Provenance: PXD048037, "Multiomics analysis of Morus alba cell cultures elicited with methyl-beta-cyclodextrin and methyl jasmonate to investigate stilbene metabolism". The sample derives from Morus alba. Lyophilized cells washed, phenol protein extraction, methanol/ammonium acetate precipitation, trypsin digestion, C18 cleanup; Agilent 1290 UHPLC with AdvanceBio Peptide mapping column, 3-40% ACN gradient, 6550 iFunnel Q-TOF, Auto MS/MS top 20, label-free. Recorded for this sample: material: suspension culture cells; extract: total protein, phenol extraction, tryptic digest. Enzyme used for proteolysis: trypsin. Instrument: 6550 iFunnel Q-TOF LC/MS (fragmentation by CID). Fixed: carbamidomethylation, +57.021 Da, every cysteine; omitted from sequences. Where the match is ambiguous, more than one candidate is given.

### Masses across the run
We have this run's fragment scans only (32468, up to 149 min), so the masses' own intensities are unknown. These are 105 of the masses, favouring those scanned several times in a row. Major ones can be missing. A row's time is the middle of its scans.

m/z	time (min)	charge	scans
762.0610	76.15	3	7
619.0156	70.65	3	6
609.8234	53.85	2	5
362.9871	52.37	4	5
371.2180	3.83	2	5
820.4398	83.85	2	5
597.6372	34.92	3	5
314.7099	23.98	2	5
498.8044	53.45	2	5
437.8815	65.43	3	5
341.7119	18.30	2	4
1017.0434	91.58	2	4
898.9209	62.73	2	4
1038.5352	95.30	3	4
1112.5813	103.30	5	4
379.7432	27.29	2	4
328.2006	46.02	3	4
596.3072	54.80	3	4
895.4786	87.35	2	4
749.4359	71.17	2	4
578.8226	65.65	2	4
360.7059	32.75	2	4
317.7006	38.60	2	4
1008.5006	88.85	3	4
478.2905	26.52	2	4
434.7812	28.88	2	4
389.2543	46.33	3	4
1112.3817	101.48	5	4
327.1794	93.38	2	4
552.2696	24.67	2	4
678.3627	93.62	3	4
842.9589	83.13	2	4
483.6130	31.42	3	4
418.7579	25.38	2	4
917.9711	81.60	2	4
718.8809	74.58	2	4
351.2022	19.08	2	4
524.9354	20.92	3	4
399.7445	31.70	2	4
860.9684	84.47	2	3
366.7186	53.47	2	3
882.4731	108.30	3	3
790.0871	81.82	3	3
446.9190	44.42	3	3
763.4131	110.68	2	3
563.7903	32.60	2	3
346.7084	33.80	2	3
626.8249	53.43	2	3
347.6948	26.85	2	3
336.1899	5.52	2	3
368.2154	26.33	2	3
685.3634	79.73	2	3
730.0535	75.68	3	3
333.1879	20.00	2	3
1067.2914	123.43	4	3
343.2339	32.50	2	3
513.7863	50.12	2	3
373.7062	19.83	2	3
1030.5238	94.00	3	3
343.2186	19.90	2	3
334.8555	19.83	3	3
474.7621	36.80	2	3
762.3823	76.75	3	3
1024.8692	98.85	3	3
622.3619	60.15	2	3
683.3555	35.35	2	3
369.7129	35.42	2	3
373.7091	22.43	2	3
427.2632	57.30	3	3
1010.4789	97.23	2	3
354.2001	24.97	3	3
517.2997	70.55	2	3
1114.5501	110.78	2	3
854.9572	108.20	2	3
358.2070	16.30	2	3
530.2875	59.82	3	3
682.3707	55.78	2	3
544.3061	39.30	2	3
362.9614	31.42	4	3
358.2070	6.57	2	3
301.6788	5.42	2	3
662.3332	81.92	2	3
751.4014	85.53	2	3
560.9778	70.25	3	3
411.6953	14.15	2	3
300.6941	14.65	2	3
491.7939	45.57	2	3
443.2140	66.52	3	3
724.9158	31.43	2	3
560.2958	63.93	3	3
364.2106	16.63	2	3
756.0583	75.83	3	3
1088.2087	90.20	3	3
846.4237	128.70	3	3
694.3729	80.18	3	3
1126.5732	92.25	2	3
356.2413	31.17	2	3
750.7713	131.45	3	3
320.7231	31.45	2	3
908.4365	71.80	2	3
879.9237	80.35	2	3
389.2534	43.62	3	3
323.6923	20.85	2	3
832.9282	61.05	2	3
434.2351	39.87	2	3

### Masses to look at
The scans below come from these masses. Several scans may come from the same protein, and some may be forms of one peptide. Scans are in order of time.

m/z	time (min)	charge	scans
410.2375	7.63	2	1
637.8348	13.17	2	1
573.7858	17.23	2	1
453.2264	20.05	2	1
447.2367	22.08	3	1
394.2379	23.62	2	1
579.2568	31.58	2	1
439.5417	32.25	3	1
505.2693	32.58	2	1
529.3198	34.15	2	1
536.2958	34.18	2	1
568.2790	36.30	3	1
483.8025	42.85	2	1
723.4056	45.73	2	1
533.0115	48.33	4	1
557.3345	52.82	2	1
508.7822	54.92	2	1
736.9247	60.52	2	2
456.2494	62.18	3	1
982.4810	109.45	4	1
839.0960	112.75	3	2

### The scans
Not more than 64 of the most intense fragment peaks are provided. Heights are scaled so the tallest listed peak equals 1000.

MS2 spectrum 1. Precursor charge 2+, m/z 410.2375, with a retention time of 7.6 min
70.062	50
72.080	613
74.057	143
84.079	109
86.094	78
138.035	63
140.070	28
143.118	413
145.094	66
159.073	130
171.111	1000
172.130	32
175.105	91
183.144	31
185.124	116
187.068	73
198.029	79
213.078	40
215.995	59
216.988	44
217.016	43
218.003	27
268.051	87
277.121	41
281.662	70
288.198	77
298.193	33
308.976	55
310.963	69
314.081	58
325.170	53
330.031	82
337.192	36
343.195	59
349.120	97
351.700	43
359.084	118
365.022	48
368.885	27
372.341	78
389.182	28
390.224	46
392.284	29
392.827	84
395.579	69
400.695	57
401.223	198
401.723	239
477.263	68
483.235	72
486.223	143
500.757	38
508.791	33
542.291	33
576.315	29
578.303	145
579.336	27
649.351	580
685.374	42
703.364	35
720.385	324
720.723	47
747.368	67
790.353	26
Fragment annotation: 171.111: b2, 72.080: immonium V, 649.351: y7, 143.118: a2, 720.385: y8, 401.223: prec-H2O++, 578.303: y6, 84.079: immonium K-NH3, 477.263: y5, 343.195: b4, 703.364: y8-NH3
Hits: {"VAATASTAK": 0.75}
Source protein: Quinone oxidoreductase-like protein (L484_020497, W9S0M4, Morus notabilis), if the peptide is right

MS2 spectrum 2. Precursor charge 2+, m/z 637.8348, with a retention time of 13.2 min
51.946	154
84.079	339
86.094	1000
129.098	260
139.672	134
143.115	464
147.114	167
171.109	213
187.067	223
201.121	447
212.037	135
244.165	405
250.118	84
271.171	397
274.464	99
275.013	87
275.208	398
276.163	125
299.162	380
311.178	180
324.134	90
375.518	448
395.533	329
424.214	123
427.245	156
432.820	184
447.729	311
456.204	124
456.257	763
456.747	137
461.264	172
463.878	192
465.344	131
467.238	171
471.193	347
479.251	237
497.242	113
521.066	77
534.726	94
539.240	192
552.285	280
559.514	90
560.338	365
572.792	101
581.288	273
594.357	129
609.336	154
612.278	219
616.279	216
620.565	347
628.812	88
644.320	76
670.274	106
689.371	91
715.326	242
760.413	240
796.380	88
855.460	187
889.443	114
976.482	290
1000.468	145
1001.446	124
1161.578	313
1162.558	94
Fragment annotation: 86.094: immonium L/I, 143.115: a2, 275.208: y2, 560.338: y5, 84.079: immonium K-NH3, 1161.578: y12, 976.482: y9, 581.288: y12++, 715.326: b8, 760.413: y7, 461.264: y4, 147.114: y1, 1000.468: b11, 497.242: b6-H2O, 689.371: y6, 796.380: b9-H2O
Hits: {"IGGASEAEVGEKK": 0.99}
Source protein: Chaperonin CPN60-2 (L484_015157, W9SB24, Morus notabilis)

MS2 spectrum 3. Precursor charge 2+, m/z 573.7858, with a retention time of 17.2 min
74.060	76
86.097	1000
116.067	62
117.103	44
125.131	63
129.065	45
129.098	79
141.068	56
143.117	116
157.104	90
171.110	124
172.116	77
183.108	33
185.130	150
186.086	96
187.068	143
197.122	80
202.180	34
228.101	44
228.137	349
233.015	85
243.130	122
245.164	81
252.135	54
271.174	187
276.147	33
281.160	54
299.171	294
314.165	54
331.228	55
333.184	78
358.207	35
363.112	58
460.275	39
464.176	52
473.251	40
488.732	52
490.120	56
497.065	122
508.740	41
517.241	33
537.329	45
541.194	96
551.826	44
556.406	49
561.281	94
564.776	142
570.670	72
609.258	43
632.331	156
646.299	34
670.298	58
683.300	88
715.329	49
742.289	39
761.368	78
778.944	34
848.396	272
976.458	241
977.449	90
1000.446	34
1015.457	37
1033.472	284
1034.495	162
Against scan 2, this peptide measures about 128.10 Da lighter. Shared peaks include that scan's b8 and b11. Moved by the same mass, divided by the ion's charge: that scan's y6 to 561.281 (y5 here), y9 to 848.396 (y8 here), y12 to 1033.472 (y11 here), y12++ to 517.241 (y11++ here).
Fragment annotation: 86.097: immonium L/I, 228.137: b3, 299.171: b4, 1033.472: y11, 848.396: y8, 976.458: y10, 271.174: a4, 632.331: y6, 564.776: prec-H2O++, 171.110: b2, 143.117: a2, 186.086: internal-GGA, 561.281: y5, 761.368: y7, 281.160: b4-H2O, 488.732: y10++, 715.329: b8, 129.065: internal-GA, 508.740: y11-NH3++, 1015.457: y11-H2O, 1000.446: b11, 517.241: y11++
Hits: {"IGGASEAEVGEK": 0.99}
Source protein: Chaperonin CPN60-2 (L484_015157, W9SB24, Morus notabilis)

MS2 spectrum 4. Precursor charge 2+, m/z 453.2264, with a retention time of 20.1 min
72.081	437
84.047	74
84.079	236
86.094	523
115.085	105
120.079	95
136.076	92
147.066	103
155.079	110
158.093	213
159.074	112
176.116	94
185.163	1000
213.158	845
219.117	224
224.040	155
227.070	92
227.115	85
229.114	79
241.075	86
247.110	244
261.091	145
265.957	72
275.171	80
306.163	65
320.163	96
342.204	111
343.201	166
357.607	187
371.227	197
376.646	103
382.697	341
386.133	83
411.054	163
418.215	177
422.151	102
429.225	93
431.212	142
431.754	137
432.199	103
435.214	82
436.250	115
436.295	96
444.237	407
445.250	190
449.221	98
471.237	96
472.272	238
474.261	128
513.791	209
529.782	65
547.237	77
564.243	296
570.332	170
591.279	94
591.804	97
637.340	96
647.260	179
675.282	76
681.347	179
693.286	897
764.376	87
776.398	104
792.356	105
Fragment annotation: 185.163: a2, 693.286: y5, 213.158: b2, 86.094: immonium L/I, 72.081: immonium V, 564.243: y4, 158.093: y1-NH3, 342.204: b3, 792.356: y6, 471.237: b4, 675.282: y5-H2O, 306.163: y2
Hits: {"LVEEEMR": 0.95}
Source protein: Pre-mRNA-splicing factor SPF27-like protein (L484_017406, W9RFJ2, Morus notabilis)

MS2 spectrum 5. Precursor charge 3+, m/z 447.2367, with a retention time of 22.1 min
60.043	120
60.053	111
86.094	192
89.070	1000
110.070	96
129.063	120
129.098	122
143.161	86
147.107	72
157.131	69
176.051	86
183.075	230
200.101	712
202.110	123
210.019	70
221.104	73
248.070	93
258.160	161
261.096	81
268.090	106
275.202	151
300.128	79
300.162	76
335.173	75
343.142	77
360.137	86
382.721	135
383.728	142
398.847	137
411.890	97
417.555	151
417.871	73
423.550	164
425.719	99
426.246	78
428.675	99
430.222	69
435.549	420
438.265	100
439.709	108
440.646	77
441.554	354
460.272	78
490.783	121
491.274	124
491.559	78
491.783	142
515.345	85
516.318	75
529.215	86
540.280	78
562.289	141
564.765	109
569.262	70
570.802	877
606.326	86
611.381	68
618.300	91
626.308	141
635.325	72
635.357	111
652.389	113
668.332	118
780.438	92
Fragment annotation: 570.802: y9++, 200.101: b2, 441.554: prec-NH3+++, 183.075: b2-NH3, 86.094: immonium L/I, 626.308: y10-NH3++, 562.289: y9-NH3++, 490.783: y8++, 60.043: immonium S, 652.389: y5, 635.357: y5-NH3, 110.070: immonium H, 780.438: y6, 360.137: b3
Hits: {"AQCSLQHQVIR": 0.90}
Source protein: Pre-mRNA-splicing factor SPF27-like protein (L484_017406, W9RFJ2, Morus notabilis)

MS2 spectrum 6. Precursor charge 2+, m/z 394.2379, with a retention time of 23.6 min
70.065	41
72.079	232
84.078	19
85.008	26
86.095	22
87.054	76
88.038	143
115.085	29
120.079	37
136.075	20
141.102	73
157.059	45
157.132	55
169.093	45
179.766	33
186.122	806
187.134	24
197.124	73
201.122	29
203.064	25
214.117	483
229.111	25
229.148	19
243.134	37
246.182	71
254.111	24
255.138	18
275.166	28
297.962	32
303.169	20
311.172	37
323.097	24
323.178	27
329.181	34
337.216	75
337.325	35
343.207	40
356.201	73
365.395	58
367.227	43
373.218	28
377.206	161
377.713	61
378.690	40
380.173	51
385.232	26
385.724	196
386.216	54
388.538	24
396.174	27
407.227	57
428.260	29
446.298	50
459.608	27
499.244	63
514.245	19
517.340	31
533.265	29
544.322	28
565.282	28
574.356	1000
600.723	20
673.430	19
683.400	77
Fragment annotation: 574.356: y6, 186.122: a2, 214.117: b2, 72.079: immonium V, 385.724: prec-NH3++, 87.054: a1, 337.216: y7++, 246.182: y2, 446.298: y4, 329.181: internal-GASL, 517.340: y5, 201.122: internal-SL, 385.232: prec-H2O++, 254.111: b3-NH3, 86.095: immonium L/I, 673.430: y7
Hits: {"NVGASLVK": 0.90}
Source protein: Chaperonin CPN60-2 (L484_015157, W9SB24, Morus notabilis)

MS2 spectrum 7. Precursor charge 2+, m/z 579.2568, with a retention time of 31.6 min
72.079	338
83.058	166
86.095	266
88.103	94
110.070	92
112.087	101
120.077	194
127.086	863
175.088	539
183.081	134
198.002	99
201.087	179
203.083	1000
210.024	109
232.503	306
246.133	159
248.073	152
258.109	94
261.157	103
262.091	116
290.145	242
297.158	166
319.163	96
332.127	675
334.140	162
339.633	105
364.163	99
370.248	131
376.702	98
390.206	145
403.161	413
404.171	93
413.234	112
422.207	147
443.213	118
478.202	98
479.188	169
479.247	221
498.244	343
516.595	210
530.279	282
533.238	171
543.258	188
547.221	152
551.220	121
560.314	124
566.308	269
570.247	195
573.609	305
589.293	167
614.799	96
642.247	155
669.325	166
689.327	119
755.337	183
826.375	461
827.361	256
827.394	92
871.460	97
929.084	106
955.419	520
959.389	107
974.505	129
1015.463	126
Fragment annotation: 203.083: b2, 332.127: b3, 175.088: a2, 955.419: y8, 826.375: y7, 403.161: b4, 498.244: b5-H2O, 86.095: immonium L/I, 570.247: prec-H2O++, 755.337: y6, 479.188: y4, 642.247: y5, 364.163: y3, 478.202: y8++
Hits: {"AMEALYDCGK": 0.90}
Source protein: Aldo-keto reductase family 4 member C10 (L484_016980, W9QG57, Morus notabilis)

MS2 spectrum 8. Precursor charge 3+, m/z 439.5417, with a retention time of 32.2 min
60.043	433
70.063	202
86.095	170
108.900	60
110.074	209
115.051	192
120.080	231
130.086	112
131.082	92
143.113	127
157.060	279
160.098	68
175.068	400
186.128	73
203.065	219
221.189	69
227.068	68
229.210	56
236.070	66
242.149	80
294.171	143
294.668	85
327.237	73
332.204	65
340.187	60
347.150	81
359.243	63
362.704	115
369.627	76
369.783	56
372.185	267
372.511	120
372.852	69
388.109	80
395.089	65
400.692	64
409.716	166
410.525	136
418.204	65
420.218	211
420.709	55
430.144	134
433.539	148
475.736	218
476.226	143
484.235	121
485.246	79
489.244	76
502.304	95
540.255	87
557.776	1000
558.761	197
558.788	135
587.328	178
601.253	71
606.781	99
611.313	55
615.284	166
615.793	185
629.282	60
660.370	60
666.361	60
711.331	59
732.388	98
Fragment annotation: 557.776: y9++, 60.043: a1, 175.068: a2, 372.185: y9+++, 120.080: immonium F, 203.065: b2, 475.736: y8-NH3++, 420.218: y7++, 110.074: immonium H, 70.063: immonium P, 587.328: y5, 86.095: immonium L/I, 615.284: y10++, 433.539: prec-H2O+++, 294.171: y5++, 484.235: y8++, 362.704: y6++, 606.781: y10-NH3++, 359.243: y3
Hits: {"SDFQDHPMLAR": 0.99}
Source protein: Pre-mRNA-splicing factor SPF27-like protein (L484_017406, W9RFJ2, Morus notabilis)

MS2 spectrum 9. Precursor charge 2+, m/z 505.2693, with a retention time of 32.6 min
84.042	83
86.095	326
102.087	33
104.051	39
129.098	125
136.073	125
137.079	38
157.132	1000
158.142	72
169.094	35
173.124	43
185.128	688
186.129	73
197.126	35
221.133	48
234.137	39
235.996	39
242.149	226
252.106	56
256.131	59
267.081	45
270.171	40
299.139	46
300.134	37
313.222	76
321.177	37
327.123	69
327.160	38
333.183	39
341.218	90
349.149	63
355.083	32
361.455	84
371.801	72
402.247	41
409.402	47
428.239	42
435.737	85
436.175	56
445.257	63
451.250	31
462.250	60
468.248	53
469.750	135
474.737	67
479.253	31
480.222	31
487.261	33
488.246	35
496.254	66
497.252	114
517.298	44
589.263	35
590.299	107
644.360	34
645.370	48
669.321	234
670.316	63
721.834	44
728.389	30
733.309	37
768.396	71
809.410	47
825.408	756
Fragment annotation: 157.132: a2, 825.408: y8, 185.128: b2, 86.095: immonium L/I, 669.321: y6, 242.149: b3, 469.750: y9++, 341.218: b4, 313.222: a4, 349.149: internal-SNF, 468.248: y4, 321.177: y3
Hits: {"AIGVSNFSSK": 0.99}
Source protein: Aldo-keto reductase family 4 member C10 (L484_016980, W9QG57, Morus notabilis)

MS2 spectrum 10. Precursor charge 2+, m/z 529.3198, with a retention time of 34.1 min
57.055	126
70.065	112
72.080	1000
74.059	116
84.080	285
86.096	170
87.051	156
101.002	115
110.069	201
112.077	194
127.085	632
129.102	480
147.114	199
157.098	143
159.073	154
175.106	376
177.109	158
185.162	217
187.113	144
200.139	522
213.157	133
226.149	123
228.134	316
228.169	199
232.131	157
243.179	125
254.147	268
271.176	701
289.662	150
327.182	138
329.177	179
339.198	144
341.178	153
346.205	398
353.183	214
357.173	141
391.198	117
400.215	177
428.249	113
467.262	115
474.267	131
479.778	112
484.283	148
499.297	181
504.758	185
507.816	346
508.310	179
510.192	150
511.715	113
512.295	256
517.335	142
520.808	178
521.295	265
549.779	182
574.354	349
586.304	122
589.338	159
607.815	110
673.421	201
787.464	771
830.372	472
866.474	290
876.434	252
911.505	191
Against scan 6, this peptide measures about 270.16 Da heavier. Shared peaks include that scan's y5, y6 and y7. Moved by the same mass: that scan's b2 to 484.283 (b4 here).
Fragment annotation: 72.080: immonium V, 787.464: y8, 271.176: b2, 129.102: y1-H2O, 574.354: y6, 228.134: internal-VGA, 84.080: immonium K-NH3, 254.147: b2-NH3, 673.421: y7, 228.169: y2-H2O, 147.114: y1, 520.808: prec-NH3++, 86.096: immonium L/I, 484.283: b4, 517.335: y5, 243.179: a2, 467.262: b4-NH3, 479.778: y9++
Hits: {"VK[Carbamyl]NVGASLVK": 0.90}
Source protein: Chaperonin CPN60-2 (L484_015157, W9SB24, Morus notabilis)

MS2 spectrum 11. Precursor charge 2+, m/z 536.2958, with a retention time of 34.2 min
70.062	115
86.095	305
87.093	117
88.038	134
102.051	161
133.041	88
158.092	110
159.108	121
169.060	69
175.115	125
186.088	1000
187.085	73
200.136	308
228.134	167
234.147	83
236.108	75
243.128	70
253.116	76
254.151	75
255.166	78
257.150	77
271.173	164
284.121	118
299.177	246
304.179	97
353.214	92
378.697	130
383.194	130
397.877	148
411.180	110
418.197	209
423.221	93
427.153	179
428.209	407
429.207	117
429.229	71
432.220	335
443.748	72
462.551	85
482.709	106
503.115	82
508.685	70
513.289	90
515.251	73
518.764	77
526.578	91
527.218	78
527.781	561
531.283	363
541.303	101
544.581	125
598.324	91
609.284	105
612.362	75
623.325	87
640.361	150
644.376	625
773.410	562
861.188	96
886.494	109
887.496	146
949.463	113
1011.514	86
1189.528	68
Fragment annotation: 186.088: b2, 644.376: y5, 773.410: y6, 527.781: prec-NH3++, 428.209: b4, 531.283: y4, 432.220: y3, 200.136: internal-NI-CO, 86.095: immonium L/I, 299.177: b3, 228.134: internal-NI, 271.173: a3, 640.361: b6, 378.697: y6-NH3++, 175.115: y1, 158.092: a2, 411.180: b4-NH3, 886.494: y7, 541.303: b5, 623.325: b6-NH3, 443.748: y7++, 169.060: b2-NH3
Hits: {"ANIELVEQR": 0.99}
Source protein: Protein FLX-like 3 (L484_004540, W9SJA0, Morus notabilis)

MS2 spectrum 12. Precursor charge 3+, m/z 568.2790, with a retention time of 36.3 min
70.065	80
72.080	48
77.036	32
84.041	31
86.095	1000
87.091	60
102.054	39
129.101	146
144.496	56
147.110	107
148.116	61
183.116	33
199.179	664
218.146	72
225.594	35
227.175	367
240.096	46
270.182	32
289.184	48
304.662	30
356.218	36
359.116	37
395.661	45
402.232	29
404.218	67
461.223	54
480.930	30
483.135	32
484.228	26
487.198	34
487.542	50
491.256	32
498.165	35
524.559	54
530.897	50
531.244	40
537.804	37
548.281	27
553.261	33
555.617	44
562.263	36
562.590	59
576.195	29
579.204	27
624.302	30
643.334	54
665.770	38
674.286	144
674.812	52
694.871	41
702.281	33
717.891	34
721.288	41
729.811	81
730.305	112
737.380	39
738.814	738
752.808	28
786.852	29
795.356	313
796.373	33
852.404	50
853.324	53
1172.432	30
Fragment annotation: 86.095: immonium L/I, 738.814: y13++, 199.179: a2, 227.175: b2, 795.356: y14++, 129.101: y1-H2O, 674.286: y12++, 730.305: y13-NH3++, 147.110: y1, 729.811: y13-H2O++, 218.146: y2, 404.218: y4, 562.590: prec-NH3+++, 852.404: y8, 289.184: y3, 531.244: b9-H2O++, 737.380: y7, 102.054: immonium E, 665.770: y12-NH3++, 359.116: internal-QDN[Deamidated], 356.218: b3, 562.263: prec-H2O+++, 624.302: y6, 786.852: y14-NH3++
Hits: {"LLEQDN[Deamidated]HDLGYDAAK": 0.75, "LLEQ[Deamidated]DNHDLGYDAAK": 0.15}
Source protein: Chaperonin CPN60-2 (L484_015157, W9SB24, Morus notabilis)

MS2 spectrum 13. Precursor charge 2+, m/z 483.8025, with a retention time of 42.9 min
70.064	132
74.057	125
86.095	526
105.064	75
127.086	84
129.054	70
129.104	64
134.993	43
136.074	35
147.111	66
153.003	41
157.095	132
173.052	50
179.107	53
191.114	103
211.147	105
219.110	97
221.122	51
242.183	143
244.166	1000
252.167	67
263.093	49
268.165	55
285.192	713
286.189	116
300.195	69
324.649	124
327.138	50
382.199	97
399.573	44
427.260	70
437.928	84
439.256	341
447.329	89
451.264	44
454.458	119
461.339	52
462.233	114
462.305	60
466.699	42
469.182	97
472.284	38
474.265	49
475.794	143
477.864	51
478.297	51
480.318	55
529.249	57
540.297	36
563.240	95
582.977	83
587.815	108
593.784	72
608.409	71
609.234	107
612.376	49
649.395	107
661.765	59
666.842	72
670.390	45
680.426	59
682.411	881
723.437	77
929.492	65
Fragment annotation: 244.166: y2, 682.411: y6, 285.192: b2, 86.095: immonium L/I, 439.256: internal-PLID, 70.064: immonium P, 723.437: b6, 608.409: b5, 427.260: y7++, 147.111: y1, 129.104: y1-H2O, 268.165: b2-NH3, 478.297: b4-NH3, 472.284: y4
Hits: {"IK[Carbamyl]PLIDPK": 0.85}
Source protein: Quinone oxidoreductase-like protein (L484_020497, W9S0M4, Morus notabilis)

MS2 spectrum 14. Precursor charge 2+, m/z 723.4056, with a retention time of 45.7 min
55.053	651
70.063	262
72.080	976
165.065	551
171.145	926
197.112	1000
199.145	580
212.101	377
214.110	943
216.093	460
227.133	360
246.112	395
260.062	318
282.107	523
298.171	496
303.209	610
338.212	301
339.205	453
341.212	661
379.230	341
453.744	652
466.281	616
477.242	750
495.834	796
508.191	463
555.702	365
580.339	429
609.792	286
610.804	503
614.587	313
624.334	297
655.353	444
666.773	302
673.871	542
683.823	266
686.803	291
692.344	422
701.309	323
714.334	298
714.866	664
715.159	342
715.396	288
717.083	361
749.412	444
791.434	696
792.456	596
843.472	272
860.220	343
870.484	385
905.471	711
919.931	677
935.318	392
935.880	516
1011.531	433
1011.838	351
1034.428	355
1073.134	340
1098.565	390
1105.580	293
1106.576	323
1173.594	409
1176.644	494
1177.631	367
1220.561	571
Fragment annotation: 72.080: immonium V, 171.145: a2, 905.471: y7, 791.434: y6, 341.212: b4, 466.281: y3, 303.209: y2, 199.145: b2, 673.871: y12++, 1176.644: y10, 1106.576: y9 iso1, 624.334: y11++, 1105.580: y9, 70.063: immonium P
Hits: {"VVAASLNPIDYKR": 0.90}
Source protein: Quinone oxidoreductase-like protein (L484_020497, W9S0M4, Morus notabilis)

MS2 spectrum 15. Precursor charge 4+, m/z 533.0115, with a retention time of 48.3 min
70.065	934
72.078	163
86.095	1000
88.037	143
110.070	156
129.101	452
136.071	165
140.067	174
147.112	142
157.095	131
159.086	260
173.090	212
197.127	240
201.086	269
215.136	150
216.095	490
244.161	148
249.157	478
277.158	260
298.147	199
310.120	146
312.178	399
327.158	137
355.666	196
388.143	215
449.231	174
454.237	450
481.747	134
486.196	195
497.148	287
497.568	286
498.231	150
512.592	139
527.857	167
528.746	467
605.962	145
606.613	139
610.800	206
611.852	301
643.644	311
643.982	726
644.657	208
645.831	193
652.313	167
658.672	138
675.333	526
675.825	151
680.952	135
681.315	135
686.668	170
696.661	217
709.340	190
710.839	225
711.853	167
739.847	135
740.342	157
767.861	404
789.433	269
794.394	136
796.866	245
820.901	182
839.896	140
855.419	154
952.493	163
Fragment annotation: 86.095: immonium L/I, 70.065: immonium P, 675.333: b12++, 528.746: prec-NH3++++, 129.101: y1-H2O, 767.861: b15++, 643.644: y18+++, 201.086: b2, 710.839: b13++, 173.090: a2, 298.147: y5++, 709.340: y7, 686.668: y19+++, 652.313: y6, 110.070: immonium H, 498.231: y4, 605.962: y17+++, 147.112: y1, 839.896: y16++, 739.847: y14++
Hits: {"AELHSIDSRPWGAGGPYGMK": 0.99}
Source protein: Protein FLX-like 3 (L484_004540, W9SJA0, Morus notabilis)

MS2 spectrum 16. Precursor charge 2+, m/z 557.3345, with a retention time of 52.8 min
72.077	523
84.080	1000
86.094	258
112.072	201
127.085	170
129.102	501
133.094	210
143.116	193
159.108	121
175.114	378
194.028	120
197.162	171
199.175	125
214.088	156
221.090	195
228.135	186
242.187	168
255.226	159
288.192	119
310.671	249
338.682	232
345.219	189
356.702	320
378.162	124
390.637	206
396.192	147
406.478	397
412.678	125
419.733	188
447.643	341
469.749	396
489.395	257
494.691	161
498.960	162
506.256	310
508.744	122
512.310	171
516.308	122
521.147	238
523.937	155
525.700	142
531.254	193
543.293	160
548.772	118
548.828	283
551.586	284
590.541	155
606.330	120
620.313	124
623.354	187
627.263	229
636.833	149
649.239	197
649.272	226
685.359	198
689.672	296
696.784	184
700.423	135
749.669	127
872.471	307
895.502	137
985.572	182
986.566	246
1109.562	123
Fragment annotation: 84.080: immonium K-NH3, 72.077: immonium V, 175.114: y1, 872.471: y8, 548.828: prec-NH3++, 86.094: immonium L/I, 345.219: y3, 985.572: y9, 242.187: b2, 700.423: y6
Hits: {"KLGDLLEVAR": 0.90}
Source protein: Aldo-keto reductase family 4 member C10 (L484_016980, W9QG57, Morus notabilis)

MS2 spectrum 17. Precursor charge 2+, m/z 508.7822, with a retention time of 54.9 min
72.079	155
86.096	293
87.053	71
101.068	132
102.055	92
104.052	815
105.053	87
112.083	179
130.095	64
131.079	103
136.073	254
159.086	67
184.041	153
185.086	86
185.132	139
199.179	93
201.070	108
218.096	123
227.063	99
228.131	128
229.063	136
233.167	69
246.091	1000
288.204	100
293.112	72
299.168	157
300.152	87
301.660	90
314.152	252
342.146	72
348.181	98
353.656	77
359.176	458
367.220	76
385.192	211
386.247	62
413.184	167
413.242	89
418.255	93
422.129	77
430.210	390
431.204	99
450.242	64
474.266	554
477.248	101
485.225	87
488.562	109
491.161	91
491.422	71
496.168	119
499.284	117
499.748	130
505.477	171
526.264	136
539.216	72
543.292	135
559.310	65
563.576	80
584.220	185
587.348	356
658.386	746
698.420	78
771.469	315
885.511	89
Fragment annotation: 246.091: b2, 104.052: immonium M, 658.386: y6, 474.266: y4, 359.176: b3, 430.210: b4, 587.348: y5, 771.469: y7, 86.096: immonium L/I, 413.184: b4-NH3, 299.168: internal-NLA, 526.264: b5-NH3, 229.063: b2-NH3, 543.292: b5, 218.096: a2, 288.204: y2, 102.055: immonium E, 885.511: y8, 300.152: internal-IGE, 342.146: b3-NH3
Hits: {"MNLAIGEIR": 0.99}
Source protein: Protein FLX-like 3 (L484_004540, W9SJA0, Morus notabilis)

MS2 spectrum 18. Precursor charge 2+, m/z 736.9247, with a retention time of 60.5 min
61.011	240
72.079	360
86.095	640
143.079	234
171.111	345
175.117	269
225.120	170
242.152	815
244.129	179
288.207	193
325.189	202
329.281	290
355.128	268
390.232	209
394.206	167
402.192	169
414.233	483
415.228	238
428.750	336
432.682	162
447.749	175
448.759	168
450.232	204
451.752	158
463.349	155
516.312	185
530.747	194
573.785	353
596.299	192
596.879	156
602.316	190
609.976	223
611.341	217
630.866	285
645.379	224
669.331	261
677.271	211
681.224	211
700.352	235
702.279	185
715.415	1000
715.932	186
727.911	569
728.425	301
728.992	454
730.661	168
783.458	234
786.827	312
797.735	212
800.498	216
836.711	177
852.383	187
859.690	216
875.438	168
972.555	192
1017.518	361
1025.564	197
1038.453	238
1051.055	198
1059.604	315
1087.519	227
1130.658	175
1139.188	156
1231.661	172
Fragment annotation: 242.152: b3, 86.095: immonium L/I, 727.911: prec-H2O++, 414.233: b5, 72.079: immonium V, 171.111: b2, 1059.604: y9, 728.425: prec-NH3++, 175.117: y1, 783.458: y6-NH3, 800.498: y6, 325.189: b4-H2O, 288.207: y2, 602.316: b7, 516.312: y4, 244.129: internal-AAT, 1130.658: y10
Hits: {"VAATASTAK[Carbamyl]LDLLR": 0.90}
Source protein: Quinone oxidoreductase-like protein (L484_020497, W9S0M4, Morus notabilis)

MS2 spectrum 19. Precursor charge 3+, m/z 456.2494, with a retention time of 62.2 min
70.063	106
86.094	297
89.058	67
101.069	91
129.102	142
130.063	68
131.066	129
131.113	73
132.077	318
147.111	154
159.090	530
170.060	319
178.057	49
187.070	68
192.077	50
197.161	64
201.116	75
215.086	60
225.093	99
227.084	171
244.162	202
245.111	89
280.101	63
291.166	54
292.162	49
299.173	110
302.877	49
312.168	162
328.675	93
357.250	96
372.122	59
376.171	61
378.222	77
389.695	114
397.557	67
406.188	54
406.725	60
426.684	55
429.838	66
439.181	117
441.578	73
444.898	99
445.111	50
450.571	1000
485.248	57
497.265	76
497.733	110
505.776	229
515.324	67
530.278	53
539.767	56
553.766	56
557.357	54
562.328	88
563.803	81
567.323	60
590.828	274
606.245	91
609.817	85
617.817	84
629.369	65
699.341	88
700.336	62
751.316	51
Fragment annotation: 450.571: prec-NH3+++, 159.090: immonium W, 86.094: immonium L/I, 590.828: y11++, 505.776: y9++, 244.162: y2, 147.111: y1, 129.102: y1-H2O, 70.063: immonium P, 357.250: y3, 101.069: immonium Q, 562.328: y10++, 497.265: y9-NH3++, 485.248: b4, 553.766: b10-NH3++, 557.357: y5
Hits: {"WGLQMGHSILPK": 0.99}
Source protein: Aldo-keto reductase family 4 member C10 (L484_016980, W9QG57, Morus notabilis)

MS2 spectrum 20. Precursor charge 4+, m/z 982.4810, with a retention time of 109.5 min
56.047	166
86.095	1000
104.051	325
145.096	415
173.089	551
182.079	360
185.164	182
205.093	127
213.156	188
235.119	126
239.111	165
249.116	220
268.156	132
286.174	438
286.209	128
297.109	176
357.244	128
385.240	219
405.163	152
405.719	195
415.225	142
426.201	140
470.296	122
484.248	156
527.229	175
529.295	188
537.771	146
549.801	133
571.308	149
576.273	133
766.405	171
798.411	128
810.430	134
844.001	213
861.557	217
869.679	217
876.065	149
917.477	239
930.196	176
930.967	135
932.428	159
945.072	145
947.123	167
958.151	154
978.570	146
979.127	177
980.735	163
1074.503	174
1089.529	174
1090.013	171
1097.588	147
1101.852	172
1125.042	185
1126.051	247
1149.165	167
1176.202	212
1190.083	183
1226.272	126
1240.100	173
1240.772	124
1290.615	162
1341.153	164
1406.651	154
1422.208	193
Fragment annotation: 86.095: immonium L/I, 173.089: b2, 286.174: b3, 145.096: a2, 182.079: y1, 104.051: immonium M, 385.240: b4, 1125.042: y21++, 297.109: y2, 1089.529: y20++, 1240.100: y23++, 1341.153: y25++, 1290.615: y24++, 932.428: y17-NH3++, 958.151: b28+++, 1406.651: y26++, 571.308: b6, 1097.588: b12-H2O, 810.430: b9-H2O
Hits: {"TALVDAASVSSLMTTTEAVVVELPKDDKDVPAMGGMDY": 0.90}
Source protein: a variant or close relative of Chaperonin CPN60-2 (L484_015157, W9SB24, Morus notabilis)

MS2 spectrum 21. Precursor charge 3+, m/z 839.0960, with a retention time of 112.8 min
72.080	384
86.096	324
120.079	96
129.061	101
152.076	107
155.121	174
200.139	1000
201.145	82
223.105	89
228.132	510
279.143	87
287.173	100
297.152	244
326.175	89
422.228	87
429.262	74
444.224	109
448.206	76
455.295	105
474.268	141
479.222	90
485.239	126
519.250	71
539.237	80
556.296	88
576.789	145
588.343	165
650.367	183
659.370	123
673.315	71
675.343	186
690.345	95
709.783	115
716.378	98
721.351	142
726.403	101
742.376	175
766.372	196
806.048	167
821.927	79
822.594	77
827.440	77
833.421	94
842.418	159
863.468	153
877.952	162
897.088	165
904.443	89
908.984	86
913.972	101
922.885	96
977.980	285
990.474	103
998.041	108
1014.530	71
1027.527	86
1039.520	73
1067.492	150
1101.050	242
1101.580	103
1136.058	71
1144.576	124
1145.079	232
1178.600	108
Fragment annotation: no ion series assigned
Hits: unidentified

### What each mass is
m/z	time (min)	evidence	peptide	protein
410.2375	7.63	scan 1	VAATASTAK (uncertain)	Quinone oxidoreductase-like protein (W9S0M4), if the peptide is right
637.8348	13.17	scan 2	IGGASEAEVGEKK	Chaperonin CPN60-2 (W9SB24)
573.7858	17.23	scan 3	IGGASEAEVGEK	Chaperonin CPN60-2 (W9SB24)
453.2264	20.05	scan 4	LVEEEMR	Pre-mRNA-splicing factor SPF27-like protein (W9RFJ2)
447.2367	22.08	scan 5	AQCSLQHQVIR	Pre-mRNA-splicing factor SPF27-like protein (W9RFJ2)
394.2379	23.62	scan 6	NVGASLVK	Chaperonin CPN60-2 (W9SB24)
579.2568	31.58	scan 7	AMEALYDCGK	Aldo-keto reductase family 4 member C10 (W9QG57)
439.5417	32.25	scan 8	SDFQDHPMLAR	Pre-mRNA-splicing factor SPF27-like protein (W9RFJ2)
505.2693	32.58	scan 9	AIGVSNFSSK	Aldo-keto reductase family 4 member C10 (W9QG57)
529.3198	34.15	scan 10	VK[Carbamyl]NVGASLVK	Chaperonin CPN60-2 (W9SB24)
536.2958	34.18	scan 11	ANIELVEQR	Protein FLX-like 3 (W9SJA0)
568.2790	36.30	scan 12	LLEQDN[Deamidated]HDLGYDAAK (uncertain)	Chaperonin CPN60-2 (W9SB24)
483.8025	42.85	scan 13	IK[Carbamyl]PLIDPK	Quinone oxidoreductase-like protein (W9S0M4)
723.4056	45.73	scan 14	VVAASLNPIDYKR	Quinone oxidoreductase-like protein (W9S0M4)
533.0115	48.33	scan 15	AELHSIDSRPWGAGGPYGMK	Protein FLX-like 3 (W9SJA0)
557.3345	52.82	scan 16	KLGDLLEVAR	Aldo-keto reductase family 4 member C10 (W9QG57)
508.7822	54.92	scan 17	MNLAIGEIR	Protein FLX-like 3 (W9SJA0)
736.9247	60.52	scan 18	VAATASTAK[Carbamyl]LDLLR	Quinone oxidoreductase-like protein (W9S0M4)
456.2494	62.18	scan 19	WGLQMGHSILPK	Aldo-keto reductase family 4 member C10 (W9QG57)
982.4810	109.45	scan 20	TALVDAASVSSLMTTTEAVVVELPKDDKDVPAMGGMDY	a variant or close relative of Chaperonin CPN60-2 (W9SB24)
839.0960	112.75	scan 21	unassigned	-

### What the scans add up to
- Scans 2, 3, 6, 10, 12 and 20: 6 peptides of Chaperonin CPN60-2 (L484_015157, W9SB24, Morus notabilis) or of its close relatives.
- Scans 4, 5 and 8: 3 peptides of Pre-mRNA-splicing factor SPF27-like protein (L484_017406, W9RFJ2, Morus notabilis). These scans cover residues 56-62, 81-91 and 133-143 of its 239 residues.
- Scans 7, 9, 16 and 19: 4 peptides of Aldo-keto reductase family 4 member C10 (L484_016980, W9QG57, Morus notabilis). These scans cover residues 141-150, 153-172 and 237-248 of its 307 residues.
- Scans 11, 15 and 17: 3 peptides of Protein FLX-like 3 (L484_004540, W9SJA0, Morus notabilis). These scans cover residues 83-91, 187-195 and 214-233 of its 280 residues.
- Scans 13, 14 and 18: 3 peptides of Quinone oxidoreductase-like protein (L484_020497, W9S0M4, Morus notabilis). These scans cover residues 51-63, 194-207 and 286-293 of its 323 residues. Scan 1 may belong here too.